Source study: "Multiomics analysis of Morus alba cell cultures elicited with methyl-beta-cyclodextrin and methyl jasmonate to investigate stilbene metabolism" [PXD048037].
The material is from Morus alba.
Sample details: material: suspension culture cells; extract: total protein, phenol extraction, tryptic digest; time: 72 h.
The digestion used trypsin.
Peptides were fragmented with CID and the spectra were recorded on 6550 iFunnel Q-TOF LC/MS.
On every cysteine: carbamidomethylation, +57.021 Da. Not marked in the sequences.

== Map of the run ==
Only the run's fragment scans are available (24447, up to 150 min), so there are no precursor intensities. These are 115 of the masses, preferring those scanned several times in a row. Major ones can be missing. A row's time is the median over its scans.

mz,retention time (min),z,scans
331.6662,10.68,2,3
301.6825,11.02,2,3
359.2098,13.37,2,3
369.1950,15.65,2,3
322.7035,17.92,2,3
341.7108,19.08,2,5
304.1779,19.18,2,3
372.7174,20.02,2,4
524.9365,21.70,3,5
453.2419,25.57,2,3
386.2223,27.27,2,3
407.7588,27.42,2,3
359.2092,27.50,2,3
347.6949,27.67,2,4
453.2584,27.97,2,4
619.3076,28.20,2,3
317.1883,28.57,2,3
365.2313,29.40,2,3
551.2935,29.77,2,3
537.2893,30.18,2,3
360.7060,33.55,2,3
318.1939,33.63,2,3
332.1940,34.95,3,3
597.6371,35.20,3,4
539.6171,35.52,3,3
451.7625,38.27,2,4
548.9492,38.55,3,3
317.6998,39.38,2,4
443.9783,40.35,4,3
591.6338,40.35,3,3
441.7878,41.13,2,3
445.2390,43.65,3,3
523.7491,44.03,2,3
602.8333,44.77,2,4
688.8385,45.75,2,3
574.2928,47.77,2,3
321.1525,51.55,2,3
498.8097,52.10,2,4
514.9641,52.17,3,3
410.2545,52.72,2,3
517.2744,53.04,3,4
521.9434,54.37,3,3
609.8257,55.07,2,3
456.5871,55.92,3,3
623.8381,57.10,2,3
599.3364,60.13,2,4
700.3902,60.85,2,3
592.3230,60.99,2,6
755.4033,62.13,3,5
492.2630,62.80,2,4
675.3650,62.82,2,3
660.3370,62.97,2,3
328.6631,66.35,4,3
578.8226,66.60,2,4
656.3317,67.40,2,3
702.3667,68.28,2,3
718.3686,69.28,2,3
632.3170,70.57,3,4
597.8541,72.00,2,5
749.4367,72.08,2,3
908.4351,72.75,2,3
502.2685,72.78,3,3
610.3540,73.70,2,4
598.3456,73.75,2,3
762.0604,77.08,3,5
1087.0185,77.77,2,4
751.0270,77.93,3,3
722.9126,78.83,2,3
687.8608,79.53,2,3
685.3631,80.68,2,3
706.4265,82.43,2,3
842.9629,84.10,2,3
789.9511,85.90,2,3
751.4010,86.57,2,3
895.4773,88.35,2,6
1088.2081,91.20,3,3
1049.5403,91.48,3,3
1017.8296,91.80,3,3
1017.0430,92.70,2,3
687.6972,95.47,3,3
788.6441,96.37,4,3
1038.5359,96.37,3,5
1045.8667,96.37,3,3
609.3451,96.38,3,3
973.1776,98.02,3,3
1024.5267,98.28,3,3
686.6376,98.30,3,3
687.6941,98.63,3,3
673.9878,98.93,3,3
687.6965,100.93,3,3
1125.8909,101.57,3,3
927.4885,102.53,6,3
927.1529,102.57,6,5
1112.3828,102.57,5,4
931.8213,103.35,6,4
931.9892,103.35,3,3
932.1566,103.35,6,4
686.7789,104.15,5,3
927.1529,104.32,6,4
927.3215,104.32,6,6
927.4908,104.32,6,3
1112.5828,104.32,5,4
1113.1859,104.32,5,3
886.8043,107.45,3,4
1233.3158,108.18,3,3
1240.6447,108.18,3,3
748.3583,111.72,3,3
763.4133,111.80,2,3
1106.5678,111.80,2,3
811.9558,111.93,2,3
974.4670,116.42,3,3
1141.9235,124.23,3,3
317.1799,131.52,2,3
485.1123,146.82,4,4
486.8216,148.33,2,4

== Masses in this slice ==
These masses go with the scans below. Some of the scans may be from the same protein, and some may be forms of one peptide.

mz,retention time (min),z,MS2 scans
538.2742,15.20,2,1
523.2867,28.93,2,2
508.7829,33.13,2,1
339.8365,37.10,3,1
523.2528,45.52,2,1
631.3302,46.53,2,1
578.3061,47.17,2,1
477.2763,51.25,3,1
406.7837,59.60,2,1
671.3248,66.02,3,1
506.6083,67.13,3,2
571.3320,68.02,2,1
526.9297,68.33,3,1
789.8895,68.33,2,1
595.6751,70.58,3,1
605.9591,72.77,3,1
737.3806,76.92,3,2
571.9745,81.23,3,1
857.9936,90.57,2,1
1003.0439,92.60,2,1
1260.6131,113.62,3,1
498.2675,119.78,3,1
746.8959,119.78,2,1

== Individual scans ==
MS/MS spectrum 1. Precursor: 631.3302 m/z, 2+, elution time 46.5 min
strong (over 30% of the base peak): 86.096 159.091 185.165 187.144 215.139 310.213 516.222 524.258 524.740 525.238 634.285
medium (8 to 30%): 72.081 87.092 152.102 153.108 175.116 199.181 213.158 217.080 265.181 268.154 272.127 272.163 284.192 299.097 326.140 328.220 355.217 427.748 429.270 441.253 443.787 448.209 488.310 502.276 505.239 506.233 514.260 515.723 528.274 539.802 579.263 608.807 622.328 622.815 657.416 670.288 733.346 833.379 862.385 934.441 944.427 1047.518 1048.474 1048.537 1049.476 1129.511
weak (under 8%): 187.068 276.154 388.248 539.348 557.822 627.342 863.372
Sequence: LTITDDDVIEK
Confidence: 99%
From: E1 ubiquitin-activating enzyme (L484_011695, W9QQR2, Morus notabilis)
Ion assignments: y(2) = 276.154, y(4) = 488.310, y(7) = 833.379, y(8) = 934.441, y(9) = 1047.518, y(9)++ = 524.258, b(2) = 215.139, b(3) = 328.220, b(4) = 429.270, b(3)-H2O = 310.213, a(2) = 187.144, parent-H2O++ = 622.328, parent-NH3++ = 622.815, imm(V) = 72.081, imm(L/I) = 86.096

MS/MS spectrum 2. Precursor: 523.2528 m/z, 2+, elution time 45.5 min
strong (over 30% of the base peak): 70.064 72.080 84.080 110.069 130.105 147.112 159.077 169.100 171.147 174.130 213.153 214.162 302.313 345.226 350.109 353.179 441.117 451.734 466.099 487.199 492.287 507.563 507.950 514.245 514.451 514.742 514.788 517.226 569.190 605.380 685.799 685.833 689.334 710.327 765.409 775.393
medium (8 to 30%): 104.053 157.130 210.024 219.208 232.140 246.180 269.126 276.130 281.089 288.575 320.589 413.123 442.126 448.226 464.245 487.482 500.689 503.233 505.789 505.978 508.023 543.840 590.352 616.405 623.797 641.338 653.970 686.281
Sequence: [Formyl]-DHCIFLGR
Confidence: 85%
From: Pyruvate dehydrogenase E1 component subunit alpha (L484_027852, W9RNK6, Morus notabilis)
Ion assignments: y(2) = 232.140, y(3) = 345.226, y(4) = 492.287, y(5) = 605.380, y(6) = 765.409, y(7)++ = 451.734, b(2) = 281.089, b(3) = 441.117, a(3) = 413.123, parent-H2O++ = 514.245, parent-NH3++ = 514.742, imm(H) = 110.069

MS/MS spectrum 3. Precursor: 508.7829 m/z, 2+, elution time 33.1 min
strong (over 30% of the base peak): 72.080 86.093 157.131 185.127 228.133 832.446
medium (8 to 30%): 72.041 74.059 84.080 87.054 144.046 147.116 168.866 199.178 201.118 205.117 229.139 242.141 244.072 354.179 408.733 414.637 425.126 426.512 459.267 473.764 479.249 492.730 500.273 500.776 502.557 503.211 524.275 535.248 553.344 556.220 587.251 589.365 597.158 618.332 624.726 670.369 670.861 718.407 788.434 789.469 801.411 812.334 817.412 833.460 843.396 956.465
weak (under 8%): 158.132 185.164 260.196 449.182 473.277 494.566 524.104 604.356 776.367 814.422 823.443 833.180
Sequence: AINETVELK
Confidence: 98%
From: Dynamin-related protein 5A (L484_002239, W9RMA5, Morus notabilis)
Ion assignments: y(1) = 147.116, y(2) = 260.196, y(5) = 589.365, y(6) = 718.407, y(7) = 832.446, y(8)++ = 473.277, b(2) = 185.127, y(7)-H2O = 814.422, a(2) = 157.131, parent-NH3++ = 500.273, imm(V) = 72.080, parent-NH3++ isotope = 500.776

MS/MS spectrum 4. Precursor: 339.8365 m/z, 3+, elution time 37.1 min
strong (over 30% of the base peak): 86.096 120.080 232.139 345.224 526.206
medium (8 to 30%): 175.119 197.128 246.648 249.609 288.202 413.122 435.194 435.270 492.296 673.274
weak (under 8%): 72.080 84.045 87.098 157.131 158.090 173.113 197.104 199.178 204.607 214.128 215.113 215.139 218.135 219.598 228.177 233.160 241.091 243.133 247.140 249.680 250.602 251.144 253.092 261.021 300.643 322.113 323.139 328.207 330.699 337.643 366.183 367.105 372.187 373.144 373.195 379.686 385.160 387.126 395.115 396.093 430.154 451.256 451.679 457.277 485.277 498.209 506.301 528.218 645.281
Against scan 2, this peptide measures about 28.00 Da lighter. Recurring here: scan 2's y(2), y(3) and y(4). Moved by the same mass: that scan's b(2) to 253.092, b(3) to 413.122.
Sequence: DHCIFLGR
Confidence: 99%
From: Pyruvate dehydrogenase E1 component subunit alpha (L484_027852, W9RNK6, Morus notabilis)
Ion assignments: y(1) = 175.119, y(2) = 232.139, y(3) = 345.224, y(3)++ = 173.113, y(4) = 492.296, y(4)++ = 246.648, b(2) = 253.092, b(3) = 413.122, b(4) = 526.206, b(5) = 673.274, y(1)-NH3 = 158.090, y(2)-H2O = 214.128, y(2)-NH3 = 215.113, b(3)-H2O = 395.115, a(4) = 498.209, a(5) = 645.281, imm(L/I) = 86.096, imm(F) = 120.080, imm(L/I) isotope = 87.098

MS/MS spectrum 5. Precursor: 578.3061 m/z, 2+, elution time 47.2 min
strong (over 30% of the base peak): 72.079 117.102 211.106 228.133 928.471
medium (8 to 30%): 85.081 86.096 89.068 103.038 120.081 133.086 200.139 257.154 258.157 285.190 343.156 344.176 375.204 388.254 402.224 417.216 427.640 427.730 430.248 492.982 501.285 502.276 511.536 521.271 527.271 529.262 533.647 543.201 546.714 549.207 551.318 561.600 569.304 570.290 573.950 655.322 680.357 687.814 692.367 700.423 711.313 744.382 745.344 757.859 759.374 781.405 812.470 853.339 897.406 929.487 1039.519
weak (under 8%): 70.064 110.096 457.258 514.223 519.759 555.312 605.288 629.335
Sequence: VQFTEYIQK
Confidence: 99%
From: Proteasome subunit beta (L484_002590, W9SNM7, Morus notabilis)
Ion assignments: y(3) = 388.254, y(4) = 551.318, y(5) = 680.357, y(6) = 781.405, y(7) = 928.471, b(2) = 228.133, b(3) = 375.204, b(5) = 605.288, y(8)-H2O++ = 519.759, b(2)-NH3 = 211.106, a(2) = 200.139, parent-H2O++ = 569.304, imm(V) = 72.079, imm(L/I) = 86.096, imm(F) = 120.081

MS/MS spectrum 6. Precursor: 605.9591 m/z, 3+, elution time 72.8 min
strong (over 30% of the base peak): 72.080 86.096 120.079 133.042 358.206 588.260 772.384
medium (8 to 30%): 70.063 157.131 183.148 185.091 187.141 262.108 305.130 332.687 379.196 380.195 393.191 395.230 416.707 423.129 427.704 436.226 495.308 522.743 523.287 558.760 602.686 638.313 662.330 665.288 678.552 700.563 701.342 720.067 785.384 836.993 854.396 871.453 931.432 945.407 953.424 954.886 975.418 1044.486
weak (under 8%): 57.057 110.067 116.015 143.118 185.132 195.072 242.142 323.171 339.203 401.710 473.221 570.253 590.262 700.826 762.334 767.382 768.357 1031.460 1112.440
Sequence: unassigned

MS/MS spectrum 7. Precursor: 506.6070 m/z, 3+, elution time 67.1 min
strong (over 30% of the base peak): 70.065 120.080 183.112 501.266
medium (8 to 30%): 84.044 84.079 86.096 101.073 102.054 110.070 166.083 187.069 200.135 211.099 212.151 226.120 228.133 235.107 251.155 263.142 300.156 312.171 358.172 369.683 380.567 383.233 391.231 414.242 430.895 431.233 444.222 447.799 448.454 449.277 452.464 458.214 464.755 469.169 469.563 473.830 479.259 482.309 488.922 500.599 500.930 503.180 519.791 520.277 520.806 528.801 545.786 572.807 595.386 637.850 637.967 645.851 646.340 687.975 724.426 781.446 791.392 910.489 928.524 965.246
Sequence: QVFSQFGELVHVK
Confidence: 99%
From: Polyadenylate-binding protein RBP45 (L484_017833, W9QQ20, Morus notabilis)
Ion assignments: y(3) = 383.233, y(4) = 482.309, y(5) = 595.386, y(6) = 724.426, y(7) = 781.446, y(7)++ = 391.231, y(8) = 928.524, y(9)++ = 528.801, y(11)++ = 645.851, y(11)+++ = 430.895, b(2) = 228.133, y(9)-H2O++ = 519.791, y(9)-NH3++ = 520.277, b(3)-NH3 = 358.172, b(4)-H2O = 444.222, a(2) = 200.135, parent-H2O+++ = 500.599, parent-NH3+++ = 500.930, internal-GEL = 300.156, internal-ELVH = 479.259, imm(E-H2O) = 84.044, imm(L/I) = 86.096, imm(E) = 102.054, imm(H) = 110.070, imm(F) = 120.080, parent-NH3+++ isotope = 501.266

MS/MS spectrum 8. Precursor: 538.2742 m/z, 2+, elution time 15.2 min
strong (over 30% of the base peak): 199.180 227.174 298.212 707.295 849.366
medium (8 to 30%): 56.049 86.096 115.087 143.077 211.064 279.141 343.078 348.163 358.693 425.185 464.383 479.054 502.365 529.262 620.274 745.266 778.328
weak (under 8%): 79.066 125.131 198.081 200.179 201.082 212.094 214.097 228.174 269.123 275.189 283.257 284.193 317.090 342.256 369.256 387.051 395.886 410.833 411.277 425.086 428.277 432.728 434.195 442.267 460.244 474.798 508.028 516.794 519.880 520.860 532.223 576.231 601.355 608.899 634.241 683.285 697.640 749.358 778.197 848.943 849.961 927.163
Sequence: LIAASGESGDR
Confidence: 98%
From: Proteasome subunit beta (L484_002590, W9SNM7, Morus notabilis)
Ion assignments: y(4) = 434.195, y(6) = 620.274, y(7) = 707.295, y(8) = 778.328, y(9) = 849.366, y(9)++ = 425.185, b(2) = 227.174, b(3) = 298.212, b(4) = 369.256, a(2) = 199.180, parent-H2O++ = 529.262, imm(L/I) = 86.096

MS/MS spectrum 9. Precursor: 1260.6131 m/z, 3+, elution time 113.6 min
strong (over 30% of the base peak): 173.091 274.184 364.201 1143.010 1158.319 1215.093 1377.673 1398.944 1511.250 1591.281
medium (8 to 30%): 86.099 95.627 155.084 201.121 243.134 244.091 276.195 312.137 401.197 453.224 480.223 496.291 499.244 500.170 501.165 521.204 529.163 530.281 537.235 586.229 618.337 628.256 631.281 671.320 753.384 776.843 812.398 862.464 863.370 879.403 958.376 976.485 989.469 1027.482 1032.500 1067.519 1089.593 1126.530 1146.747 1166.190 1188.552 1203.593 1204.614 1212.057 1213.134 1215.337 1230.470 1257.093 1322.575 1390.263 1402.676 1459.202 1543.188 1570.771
Sequence: none found

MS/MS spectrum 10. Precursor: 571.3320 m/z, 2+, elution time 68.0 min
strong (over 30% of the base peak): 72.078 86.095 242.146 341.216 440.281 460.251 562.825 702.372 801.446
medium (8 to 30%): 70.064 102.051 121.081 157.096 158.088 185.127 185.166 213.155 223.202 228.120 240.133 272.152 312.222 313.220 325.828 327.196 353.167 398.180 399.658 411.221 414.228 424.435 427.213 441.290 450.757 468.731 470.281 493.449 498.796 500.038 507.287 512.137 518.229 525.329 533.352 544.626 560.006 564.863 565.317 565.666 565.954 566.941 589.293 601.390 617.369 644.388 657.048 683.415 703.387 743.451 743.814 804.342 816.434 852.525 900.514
Sequence: GALVVLEGLDR
Confidence: 99%
From: Thymidylate kinase (L484_016803, W9S4H8, Morus notabilis)
Ion assignments: y(4) = 460.251, y(5) = 589.293, y(6) = 702.372, y(7) = 801.446, y(8) = 900.514, y(8)++ = 450.757, b(3) = 242.146, b(4) = 341.216, b(5) = 440.281, b(9) = 852.525, y(9)-NH3++ = 498.796, a(4) = 313.220, parent-NH3++ = 562.825, internal-AL = 185.127, imm(V) = 72.078, imm(L/I) = 86.095

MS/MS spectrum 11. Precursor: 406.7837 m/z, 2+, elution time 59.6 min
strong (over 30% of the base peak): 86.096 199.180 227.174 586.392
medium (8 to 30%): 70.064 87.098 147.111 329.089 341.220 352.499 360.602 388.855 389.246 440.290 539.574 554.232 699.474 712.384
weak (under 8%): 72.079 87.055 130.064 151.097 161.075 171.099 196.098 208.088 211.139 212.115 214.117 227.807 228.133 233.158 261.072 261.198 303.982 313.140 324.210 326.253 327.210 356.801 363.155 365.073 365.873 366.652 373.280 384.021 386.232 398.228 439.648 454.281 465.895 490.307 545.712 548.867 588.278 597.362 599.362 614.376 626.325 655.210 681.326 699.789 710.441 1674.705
Sequence: unidentified

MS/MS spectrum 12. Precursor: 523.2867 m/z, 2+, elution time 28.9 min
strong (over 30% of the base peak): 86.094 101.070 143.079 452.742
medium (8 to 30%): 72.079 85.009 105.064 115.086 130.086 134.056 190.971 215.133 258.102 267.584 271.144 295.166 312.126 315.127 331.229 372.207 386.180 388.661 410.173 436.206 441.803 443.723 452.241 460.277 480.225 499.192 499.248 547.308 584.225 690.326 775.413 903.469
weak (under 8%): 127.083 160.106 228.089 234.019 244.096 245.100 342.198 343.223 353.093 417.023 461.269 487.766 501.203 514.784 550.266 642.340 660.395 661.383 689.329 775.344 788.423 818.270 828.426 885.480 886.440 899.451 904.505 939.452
Sequence: AAQDLSEIAK
Confidence: 90%
From: Protein FATTY ACID EXPORT 3 (L484_012021, W9QS60, Morus notabilis)
Ion assignments: y(3) = 331.229, y(4) = 460.277, y(5) = 547.308, y(6) = 660.395, y(7) = 775.413, y(8) = 903.469, y(8)++ = 452.241, y(9)++ = 487.766, b(2) = 143.079, b(3) = 271.144, b(5) = 499.248, b(8) = 828.426, b(9) = 899.451, y(1)-NH3 = 130.086, y(8)-H2O = 885.480, y(8)-NH3 = 886.440, y(8)-NH3++ = 443.723, a(2) = 115.086, imm(L/I) = 86.094, imm(Q) = 101.070

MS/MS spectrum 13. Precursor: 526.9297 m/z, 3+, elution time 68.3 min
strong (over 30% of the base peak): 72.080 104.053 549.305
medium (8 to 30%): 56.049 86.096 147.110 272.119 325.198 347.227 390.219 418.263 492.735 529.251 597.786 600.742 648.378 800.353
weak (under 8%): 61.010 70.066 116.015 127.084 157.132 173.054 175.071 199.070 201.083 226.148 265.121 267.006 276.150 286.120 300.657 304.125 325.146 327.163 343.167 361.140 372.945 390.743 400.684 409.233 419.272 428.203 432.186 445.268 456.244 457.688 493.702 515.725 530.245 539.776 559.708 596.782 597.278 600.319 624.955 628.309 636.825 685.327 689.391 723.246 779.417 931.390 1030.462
Sequence: LPSACVGDMVMATVK
Confidence: 99%
From: 60S ribosomal protein L23 (L484_005704, W9QQ03, Morus notabilis)
Ion assignments: y(1) = 147.110, y(3) = 347.227, y(4) = 418.263, y(5) = 549.305, y(6) = 648.378, y(7) = 779.417, y(7)++ = 390.219, b(5) = 529.251, b(6) = 628.309, b(7) = 685.327, b(8) = 800.353, b(9) = 931.390, b(10) = 1030.462, y(11)-H2O++ = 596.782, y(11)-NH3++ = 597.278, internal-GD = 173.054, imm(P) = 70.066, imm(V) = 72.080, imm(L/I) = 86.096, imm(M) = 104.053

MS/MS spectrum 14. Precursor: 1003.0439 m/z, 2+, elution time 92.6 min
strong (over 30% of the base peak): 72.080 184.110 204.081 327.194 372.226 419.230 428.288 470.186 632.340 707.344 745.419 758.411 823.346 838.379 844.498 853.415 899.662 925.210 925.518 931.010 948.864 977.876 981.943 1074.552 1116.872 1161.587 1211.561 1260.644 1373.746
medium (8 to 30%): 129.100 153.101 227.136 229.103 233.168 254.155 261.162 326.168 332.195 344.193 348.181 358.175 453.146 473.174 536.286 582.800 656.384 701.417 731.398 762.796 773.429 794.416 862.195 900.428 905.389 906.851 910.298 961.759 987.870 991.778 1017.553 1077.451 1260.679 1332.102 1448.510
Sequence: LFASNVLVSGMQGLGAEIAK
Confidence: 90%
From: E1 ubiquitin-activating enzyme (L484_011695, W9QQR2, Morus notabilis)
Ion assignments: y(7) = 701.417, y(10) = 1017.553, y(11) = 1074.552, y(12) = 1161.587, y(13) = 1260.679, y(14) = 1373.746, b(2) = 261.162, b(3) = 332.195, b(4) = 419.230, b(6) = 632.340, b(7) = 745.419, b(8) = 844.498, a(2) = 233.168, imm(V) = 72.080

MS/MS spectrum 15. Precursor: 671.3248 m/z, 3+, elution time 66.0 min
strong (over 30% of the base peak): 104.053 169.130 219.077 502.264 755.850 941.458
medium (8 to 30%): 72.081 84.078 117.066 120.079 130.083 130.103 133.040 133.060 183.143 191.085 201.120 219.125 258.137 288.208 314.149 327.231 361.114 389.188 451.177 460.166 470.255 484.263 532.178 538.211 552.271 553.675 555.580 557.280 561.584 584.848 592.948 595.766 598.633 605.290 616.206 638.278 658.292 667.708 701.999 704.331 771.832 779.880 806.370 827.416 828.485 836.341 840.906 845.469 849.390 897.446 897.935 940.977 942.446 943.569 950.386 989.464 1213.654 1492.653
Sequence: unidentified

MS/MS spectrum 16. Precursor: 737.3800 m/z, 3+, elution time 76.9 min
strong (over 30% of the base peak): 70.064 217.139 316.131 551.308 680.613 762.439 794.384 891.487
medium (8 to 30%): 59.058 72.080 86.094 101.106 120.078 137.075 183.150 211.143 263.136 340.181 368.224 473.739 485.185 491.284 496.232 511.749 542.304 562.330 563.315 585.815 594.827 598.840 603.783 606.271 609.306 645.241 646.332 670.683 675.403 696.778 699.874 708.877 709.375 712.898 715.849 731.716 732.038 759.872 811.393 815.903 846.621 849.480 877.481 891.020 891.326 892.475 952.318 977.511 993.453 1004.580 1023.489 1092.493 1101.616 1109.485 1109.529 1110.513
Sequence: IMEHSPVPMSPLESLASSAVK
Confidence: 90%
From: Pyruvate kinase (L484_002343, W9RZ26, Morus notabilis)
Ion assignments: y(5) = 491.284, y(6) = 562.330, y(7) = 675.403, y(8) = 762.439, y(9) = 891.487, y(10) = 1004.580, y(11) = 1101.616, y(11)++ = 551.308, y(12)++ = 594.827, y(14)++ = 708.877, b(7) = 794.384, b(9)++ = 511.749, b(10) = 1109.529, b(11)++ = 603.783, y(11)-H2O++ = 542.304, y(12)-H2O++ = 585.815, y(14)-H2O++ = 699.874, b(13)-H2O++ = 715.849, b(15)-H2O++ = 815.903, b(20)-H2O++ = 1023.489, a(2) = 217.139, parent-NH3+++ = 731.716, internal-PL-CO = 183.150, internal-PL = 211.143, internal-MEHS = 485.185, internal-PVPMSP = 609.306, imm(P) = 70.064, imm(V) = 72.080, imm(L/I) = 86.094, imm(K) = 101.106, y(14)++ isotope = 709.375

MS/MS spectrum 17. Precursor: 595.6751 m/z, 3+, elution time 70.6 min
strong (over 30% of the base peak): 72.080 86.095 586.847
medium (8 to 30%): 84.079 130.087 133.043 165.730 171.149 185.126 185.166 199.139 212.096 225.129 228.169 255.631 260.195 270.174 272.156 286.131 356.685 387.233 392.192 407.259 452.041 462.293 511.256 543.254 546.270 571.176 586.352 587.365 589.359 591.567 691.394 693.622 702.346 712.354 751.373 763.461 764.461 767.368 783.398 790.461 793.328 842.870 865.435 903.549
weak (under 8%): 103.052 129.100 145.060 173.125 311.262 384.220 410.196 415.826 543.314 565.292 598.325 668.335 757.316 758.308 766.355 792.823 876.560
Sequence: LQELNNAVLVQTLTTK
Confidence: 90%
From: E1 ubiquitin-activating enzyme (L484_011695, W9QQR2, Morus notabilis)
Ion assignments: y(4) = 462.293, y(6) = 691.394, y(7) = 790.461, y(8) = 903.549, b(5) = 598.325, b(6) = 712.354, b(7) = 783.398, y(1)-NH3 = 130.087, b(8)-NH3 = 865.435, imm(V) = 72.080, imm(K-NH3) = 84.079, imm(L/I) = 86.095

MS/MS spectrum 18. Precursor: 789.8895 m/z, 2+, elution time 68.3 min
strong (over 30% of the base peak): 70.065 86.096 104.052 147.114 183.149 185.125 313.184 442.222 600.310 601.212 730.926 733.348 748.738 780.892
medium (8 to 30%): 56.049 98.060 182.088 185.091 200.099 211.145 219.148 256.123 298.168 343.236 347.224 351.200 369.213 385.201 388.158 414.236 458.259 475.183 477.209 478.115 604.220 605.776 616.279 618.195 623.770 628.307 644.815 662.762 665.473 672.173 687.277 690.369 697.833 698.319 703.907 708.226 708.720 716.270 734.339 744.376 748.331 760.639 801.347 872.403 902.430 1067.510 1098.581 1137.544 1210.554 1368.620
Same neutral mass as scan 13, in a different charge state and at about the same time. Recurring here: that scan's b(6), y(1) and y(3).
Sequence: LPSACVGDMVMATVK
Confidence: 90%
From: 60S ribosomal protein L23 (L484_005704, W9QQ03, Morus notabilis)
Ion assignments: y(1) = 147.114, y(3) = 347.224, y(11) = 1210.554, y(11)++ = 605.776, y(13) = 1368.620, y(14)++ = 733.348, b(2) = 211.145, b(3) = 298.168, b(4) = 369.213, b(6) = 628.307, b(4)-H2O = 351.200, a(2) = 183.149, a(6) = 600.310, parent-H2O++ = 780.892, imm(P) = 70.065, imm(L/I) = 86.096, imm(M) = 104.052

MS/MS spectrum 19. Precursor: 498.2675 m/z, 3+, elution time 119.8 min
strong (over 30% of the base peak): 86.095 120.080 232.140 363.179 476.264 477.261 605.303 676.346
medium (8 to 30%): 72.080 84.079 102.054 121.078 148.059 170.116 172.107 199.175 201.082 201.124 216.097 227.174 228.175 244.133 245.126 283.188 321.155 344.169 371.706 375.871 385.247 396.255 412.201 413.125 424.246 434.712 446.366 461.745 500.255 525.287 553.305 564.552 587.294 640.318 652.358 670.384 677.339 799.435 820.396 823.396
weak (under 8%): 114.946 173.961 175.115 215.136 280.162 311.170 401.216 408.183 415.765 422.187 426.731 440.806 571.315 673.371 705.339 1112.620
Sequence: GGTLLEVFAELMGR
Confidence: 99%
From: Pyruvate dehydrogenase E1 component subunit alpha (L484_027852, W9RNK6, Morus notabilis)
Ion assignments: y(2) = 232.140, y(3) = 363.179, y(4) = 476.264, y(5) = 605.303, y(6) = 676.346, y(8)++ = 461.745, b(3) = 216.097, b(6) = 571.315, b(7) = 670.384, y(5)-H2O = 587.294, b(4)-H2O = 311.170, b(6)-H2O = 553.305, b(7)-H2O = 652.358, b(8)-H2O = 799.435, internal-LL = 227.174, internal-GTLL = 385.247, imm(V) = 72.080, imm(L/I) = 86.095, imm(E) = 102.054, imm(F) = 120.080

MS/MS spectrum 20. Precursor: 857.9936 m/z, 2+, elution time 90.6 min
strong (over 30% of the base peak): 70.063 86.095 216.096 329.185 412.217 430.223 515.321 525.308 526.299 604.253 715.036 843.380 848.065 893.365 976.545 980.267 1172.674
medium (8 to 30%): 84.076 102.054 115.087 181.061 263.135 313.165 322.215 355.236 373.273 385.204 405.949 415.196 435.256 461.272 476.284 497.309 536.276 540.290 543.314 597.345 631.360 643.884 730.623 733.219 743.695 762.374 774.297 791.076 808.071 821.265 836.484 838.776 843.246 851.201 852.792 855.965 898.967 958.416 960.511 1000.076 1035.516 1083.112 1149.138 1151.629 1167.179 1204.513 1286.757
Sequence: TNLTLPVPAFTVISGGK
Confidence: 90%
From: phosphopyruvate hydratase (L484_022084, W9SDX6, Morus notabilis)
Ion assignments: y(5) = 461.272, y(10) = 976.545, y(12) = 1172.674, b(2) = 216.096, b(3) = 329.185, b(4) = 430.223, b(5) = 543.314, b(8) = 836.484, b(4)-H2O = 412.217, b(5)-H2O = 525.308, a(5) = 515.321, imm(P) = 70.063, imm(L/I) = 86.095

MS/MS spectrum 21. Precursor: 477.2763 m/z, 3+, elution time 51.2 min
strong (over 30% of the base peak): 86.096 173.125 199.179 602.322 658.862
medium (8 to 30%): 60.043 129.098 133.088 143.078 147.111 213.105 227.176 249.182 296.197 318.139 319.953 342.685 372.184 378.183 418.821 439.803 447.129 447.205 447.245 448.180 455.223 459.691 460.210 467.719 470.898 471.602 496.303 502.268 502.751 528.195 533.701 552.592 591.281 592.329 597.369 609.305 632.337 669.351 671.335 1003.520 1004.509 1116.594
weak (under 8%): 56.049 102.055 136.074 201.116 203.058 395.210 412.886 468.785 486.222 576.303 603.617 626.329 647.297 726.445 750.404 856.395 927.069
Sequence: ILSIYDQTHVIK
Confidence: 99%
From: Serine/threonine-protein kinase (L484_004061, W9R3Q3, Morus notabilis)
Ion assignments: y(1) = 147.111, y(5) = 597.369, y(8) = 1003.520, y(8)++ = 502.268, y(9) = 1116.594, y(10)++ = 602.322, y(11)++ = 658.862, b(2) = 227.176, b(3)-H2O = 296.197, a(2) = 199.179, parent-NH3+++ = 471.602, imm(S) = 60.043, imm(L/I) = 86.096, imm(Y) = 136.074

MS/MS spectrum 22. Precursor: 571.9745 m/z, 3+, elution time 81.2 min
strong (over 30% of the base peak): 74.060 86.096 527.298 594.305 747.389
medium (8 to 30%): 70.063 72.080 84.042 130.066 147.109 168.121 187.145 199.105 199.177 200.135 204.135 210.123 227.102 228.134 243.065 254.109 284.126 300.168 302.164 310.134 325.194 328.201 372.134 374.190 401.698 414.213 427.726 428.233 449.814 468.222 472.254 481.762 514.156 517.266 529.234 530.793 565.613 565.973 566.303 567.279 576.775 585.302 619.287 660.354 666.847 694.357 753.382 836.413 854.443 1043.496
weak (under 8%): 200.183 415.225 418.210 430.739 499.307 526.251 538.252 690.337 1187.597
Sequence: LWQVPETLSDEVLGK
Confidence: 75%
Ion assignments: y(1)++ = 74.060, y(2) = 204.135, y(6) = 660.354, y(7) = 747.389, y(8)++ = 430.739, y(11) = 1187.597, y(11)++ = 594.305, b(2) = 300.168, b(3) = 428.233, b(4) = 527.298, b(6) = 753.382, b(7) = 854.443, y(4)-NH3++ = 200.135, y(9)-H2O++ = 472.254, y(11)-H2O++ = 585.302, parent-H2O+++ = 565.973, parent-NH3+++ = 566.303, internal-PE = 227.102, internal-QV = 228.134, internal-WQV = 414.213, imm(P) = 70.063, imm(V) = 72.080, imm(L/I) = 86.096

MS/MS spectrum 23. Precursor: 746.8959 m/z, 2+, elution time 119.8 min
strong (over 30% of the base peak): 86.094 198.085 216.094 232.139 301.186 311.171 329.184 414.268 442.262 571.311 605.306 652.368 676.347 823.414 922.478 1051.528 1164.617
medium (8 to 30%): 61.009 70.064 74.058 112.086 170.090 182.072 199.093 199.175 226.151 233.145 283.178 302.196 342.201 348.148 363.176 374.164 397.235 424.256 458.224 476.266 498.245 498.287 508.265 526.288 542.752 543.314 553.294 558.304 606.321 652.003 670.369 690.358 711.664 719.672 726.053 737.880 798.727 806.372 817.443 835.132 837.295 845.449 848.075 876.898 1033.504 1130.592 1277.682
The same neutral mass as scan 19, in a different charge state and at about the same time. The peaks in common include scan 19's b(3), b(6), b(7), y(2), y(3), y(4), y(5) and y(6).
Sequence: GGTLLEVFAELMGR
Confidence: 99%
From: Pyruvate dehydrogenase E1 component subunit alpha (L484_027852, W9RNK6, Morus notabilis)
Ion assignments: y(2) = 232.139, y(3) = 363.176, y(4) = 476.266, y(5) = 605.306, y(6) = 676.347, y(7) = 823.414, y(8) = 922.478, y(9) = 1051.528, y(10) = 1164.617, y(11) = 1277.682, b(3) = 216.094, b(4) = 329.184, b(5) = 442.262, b(6) = 571.311, b(7) = 670.369, b(8) = 817.443, b(11) = 1130.592, y(7)-NH3 = 806.372, y(9)-H2O = 1033.504, b(3)-H2O = 198.085, b(4)-H2O = 311.171, b(5)-H2O = 424.256, b(6)-H2O = 553.294, b(7)-H2O = 652.368, a(4) = 301.186, a(5) = 414.268, a(6) = 543.314, parent-H2O++ = 737.880, internal-LEV = 342.201, imm(L/I) = 86.094, imm(R-NH3) = 112.086

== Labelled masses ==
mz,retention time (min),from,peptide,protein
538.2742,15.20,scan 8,LIAASGESGDR,Proteasome subunit beta (W9SNM7)
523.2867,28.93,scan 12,AAQDLSEIAK,Protein FATTY ACID EXPORT 3 (W9QS60)
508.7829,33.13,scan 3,AINETVELK,Dynamin-related protein 5A (W9RMA5)
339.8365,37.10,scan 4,DHCIFLGR,Pyruvate dehydrogenase E1 component subunit alpha (W9RNK6)
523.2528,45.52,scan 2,[Formyl]-DHCIFLGR,Pyruvate dehydrogenase E1 component subunit alpha (W9RNK6)
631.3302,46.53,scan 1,LTITDDDVIEK,E1 ubiquitin-activating enzyme (W9QQR2)
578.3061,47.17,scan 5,VQFTEYIQK,Proteasome subunit beta (W9SNM7)
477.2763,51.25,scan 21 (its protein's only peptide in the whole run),ILSIYDQTHVIK,Serine/threonine-protein kinase (W9R3Q3) (rests on one peptide)
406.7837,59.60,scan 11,unlabelled,-
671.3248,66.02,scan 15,unlabelled,-
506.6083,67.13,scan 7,QVFSQFGELVHVK,Polyadenylate-binding protein RBP45 (W9QQ20)
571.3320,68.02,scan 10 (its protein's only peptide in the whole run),GALVVLEGLDR,Thymidylate kinase (W9S4H8) (rests on one peptide)
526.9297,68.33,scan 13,LPSACVGDMVMATVK,60S ribosomal protein L23 (W9QQ03)
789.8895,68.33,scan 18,LPSACVGDMVMATVK,60S ribosomal protein L23 (W9QQ03)
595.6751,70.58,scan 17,LQELNNAVLVQTLTTK,E1 ubiquitin-activating enzyme (W9QQR2)
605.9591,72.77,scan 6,unlabelled,-
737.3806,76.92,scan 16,IMEHSPVPMSPLESLASSAVK,Pyruvate kinase (W9RZ26)
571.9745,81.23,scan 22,LWQVPETLSDEVLGK (uncertain),-
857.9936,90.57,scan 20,TNLTLPVPAFTVISGGK,phosphopyruvate hydratase (W9SDX6)
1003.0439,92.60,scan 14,LFASNVLVSGMQGLGAEIAK,E1 ubiquitin-activating enzyme (W9QQR2)
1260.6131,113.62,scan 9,unlabelled,-
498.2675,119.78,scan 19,GGTLLEVFAELMGR,Pyruvate dehydrogenase E1 component subunit alpha (W9RNK6)
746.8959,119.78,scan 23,GGTLLEVFAELMGR,Pyruvate dehydrogenase E1 component subunit alpha (W9RNK6)

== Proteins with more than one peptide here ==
- Scans 1, 14 and 17: 3 peptides of E1 ubiquitin-activating enzyme (L484_011695, W9QQR2, Morus notabilis). These scans cover residues 105-124, 170-185 and 536-546 of its 1093 residues.
- Scans 2, 4, 19 and 23: 2 peptides of Pyruvate dehydrogenase E1 component subunit alpha (L484_027852, W9RNK6, Morus notabilis). These scans cover residues 53-74 of its 324 residues.
- Scans 5 and 8: 2 peptides of Proteasome subunit beta (L484_002590, W9SNM7, Morus notabilis). These scans cover residues 43-62 of its 205 residues.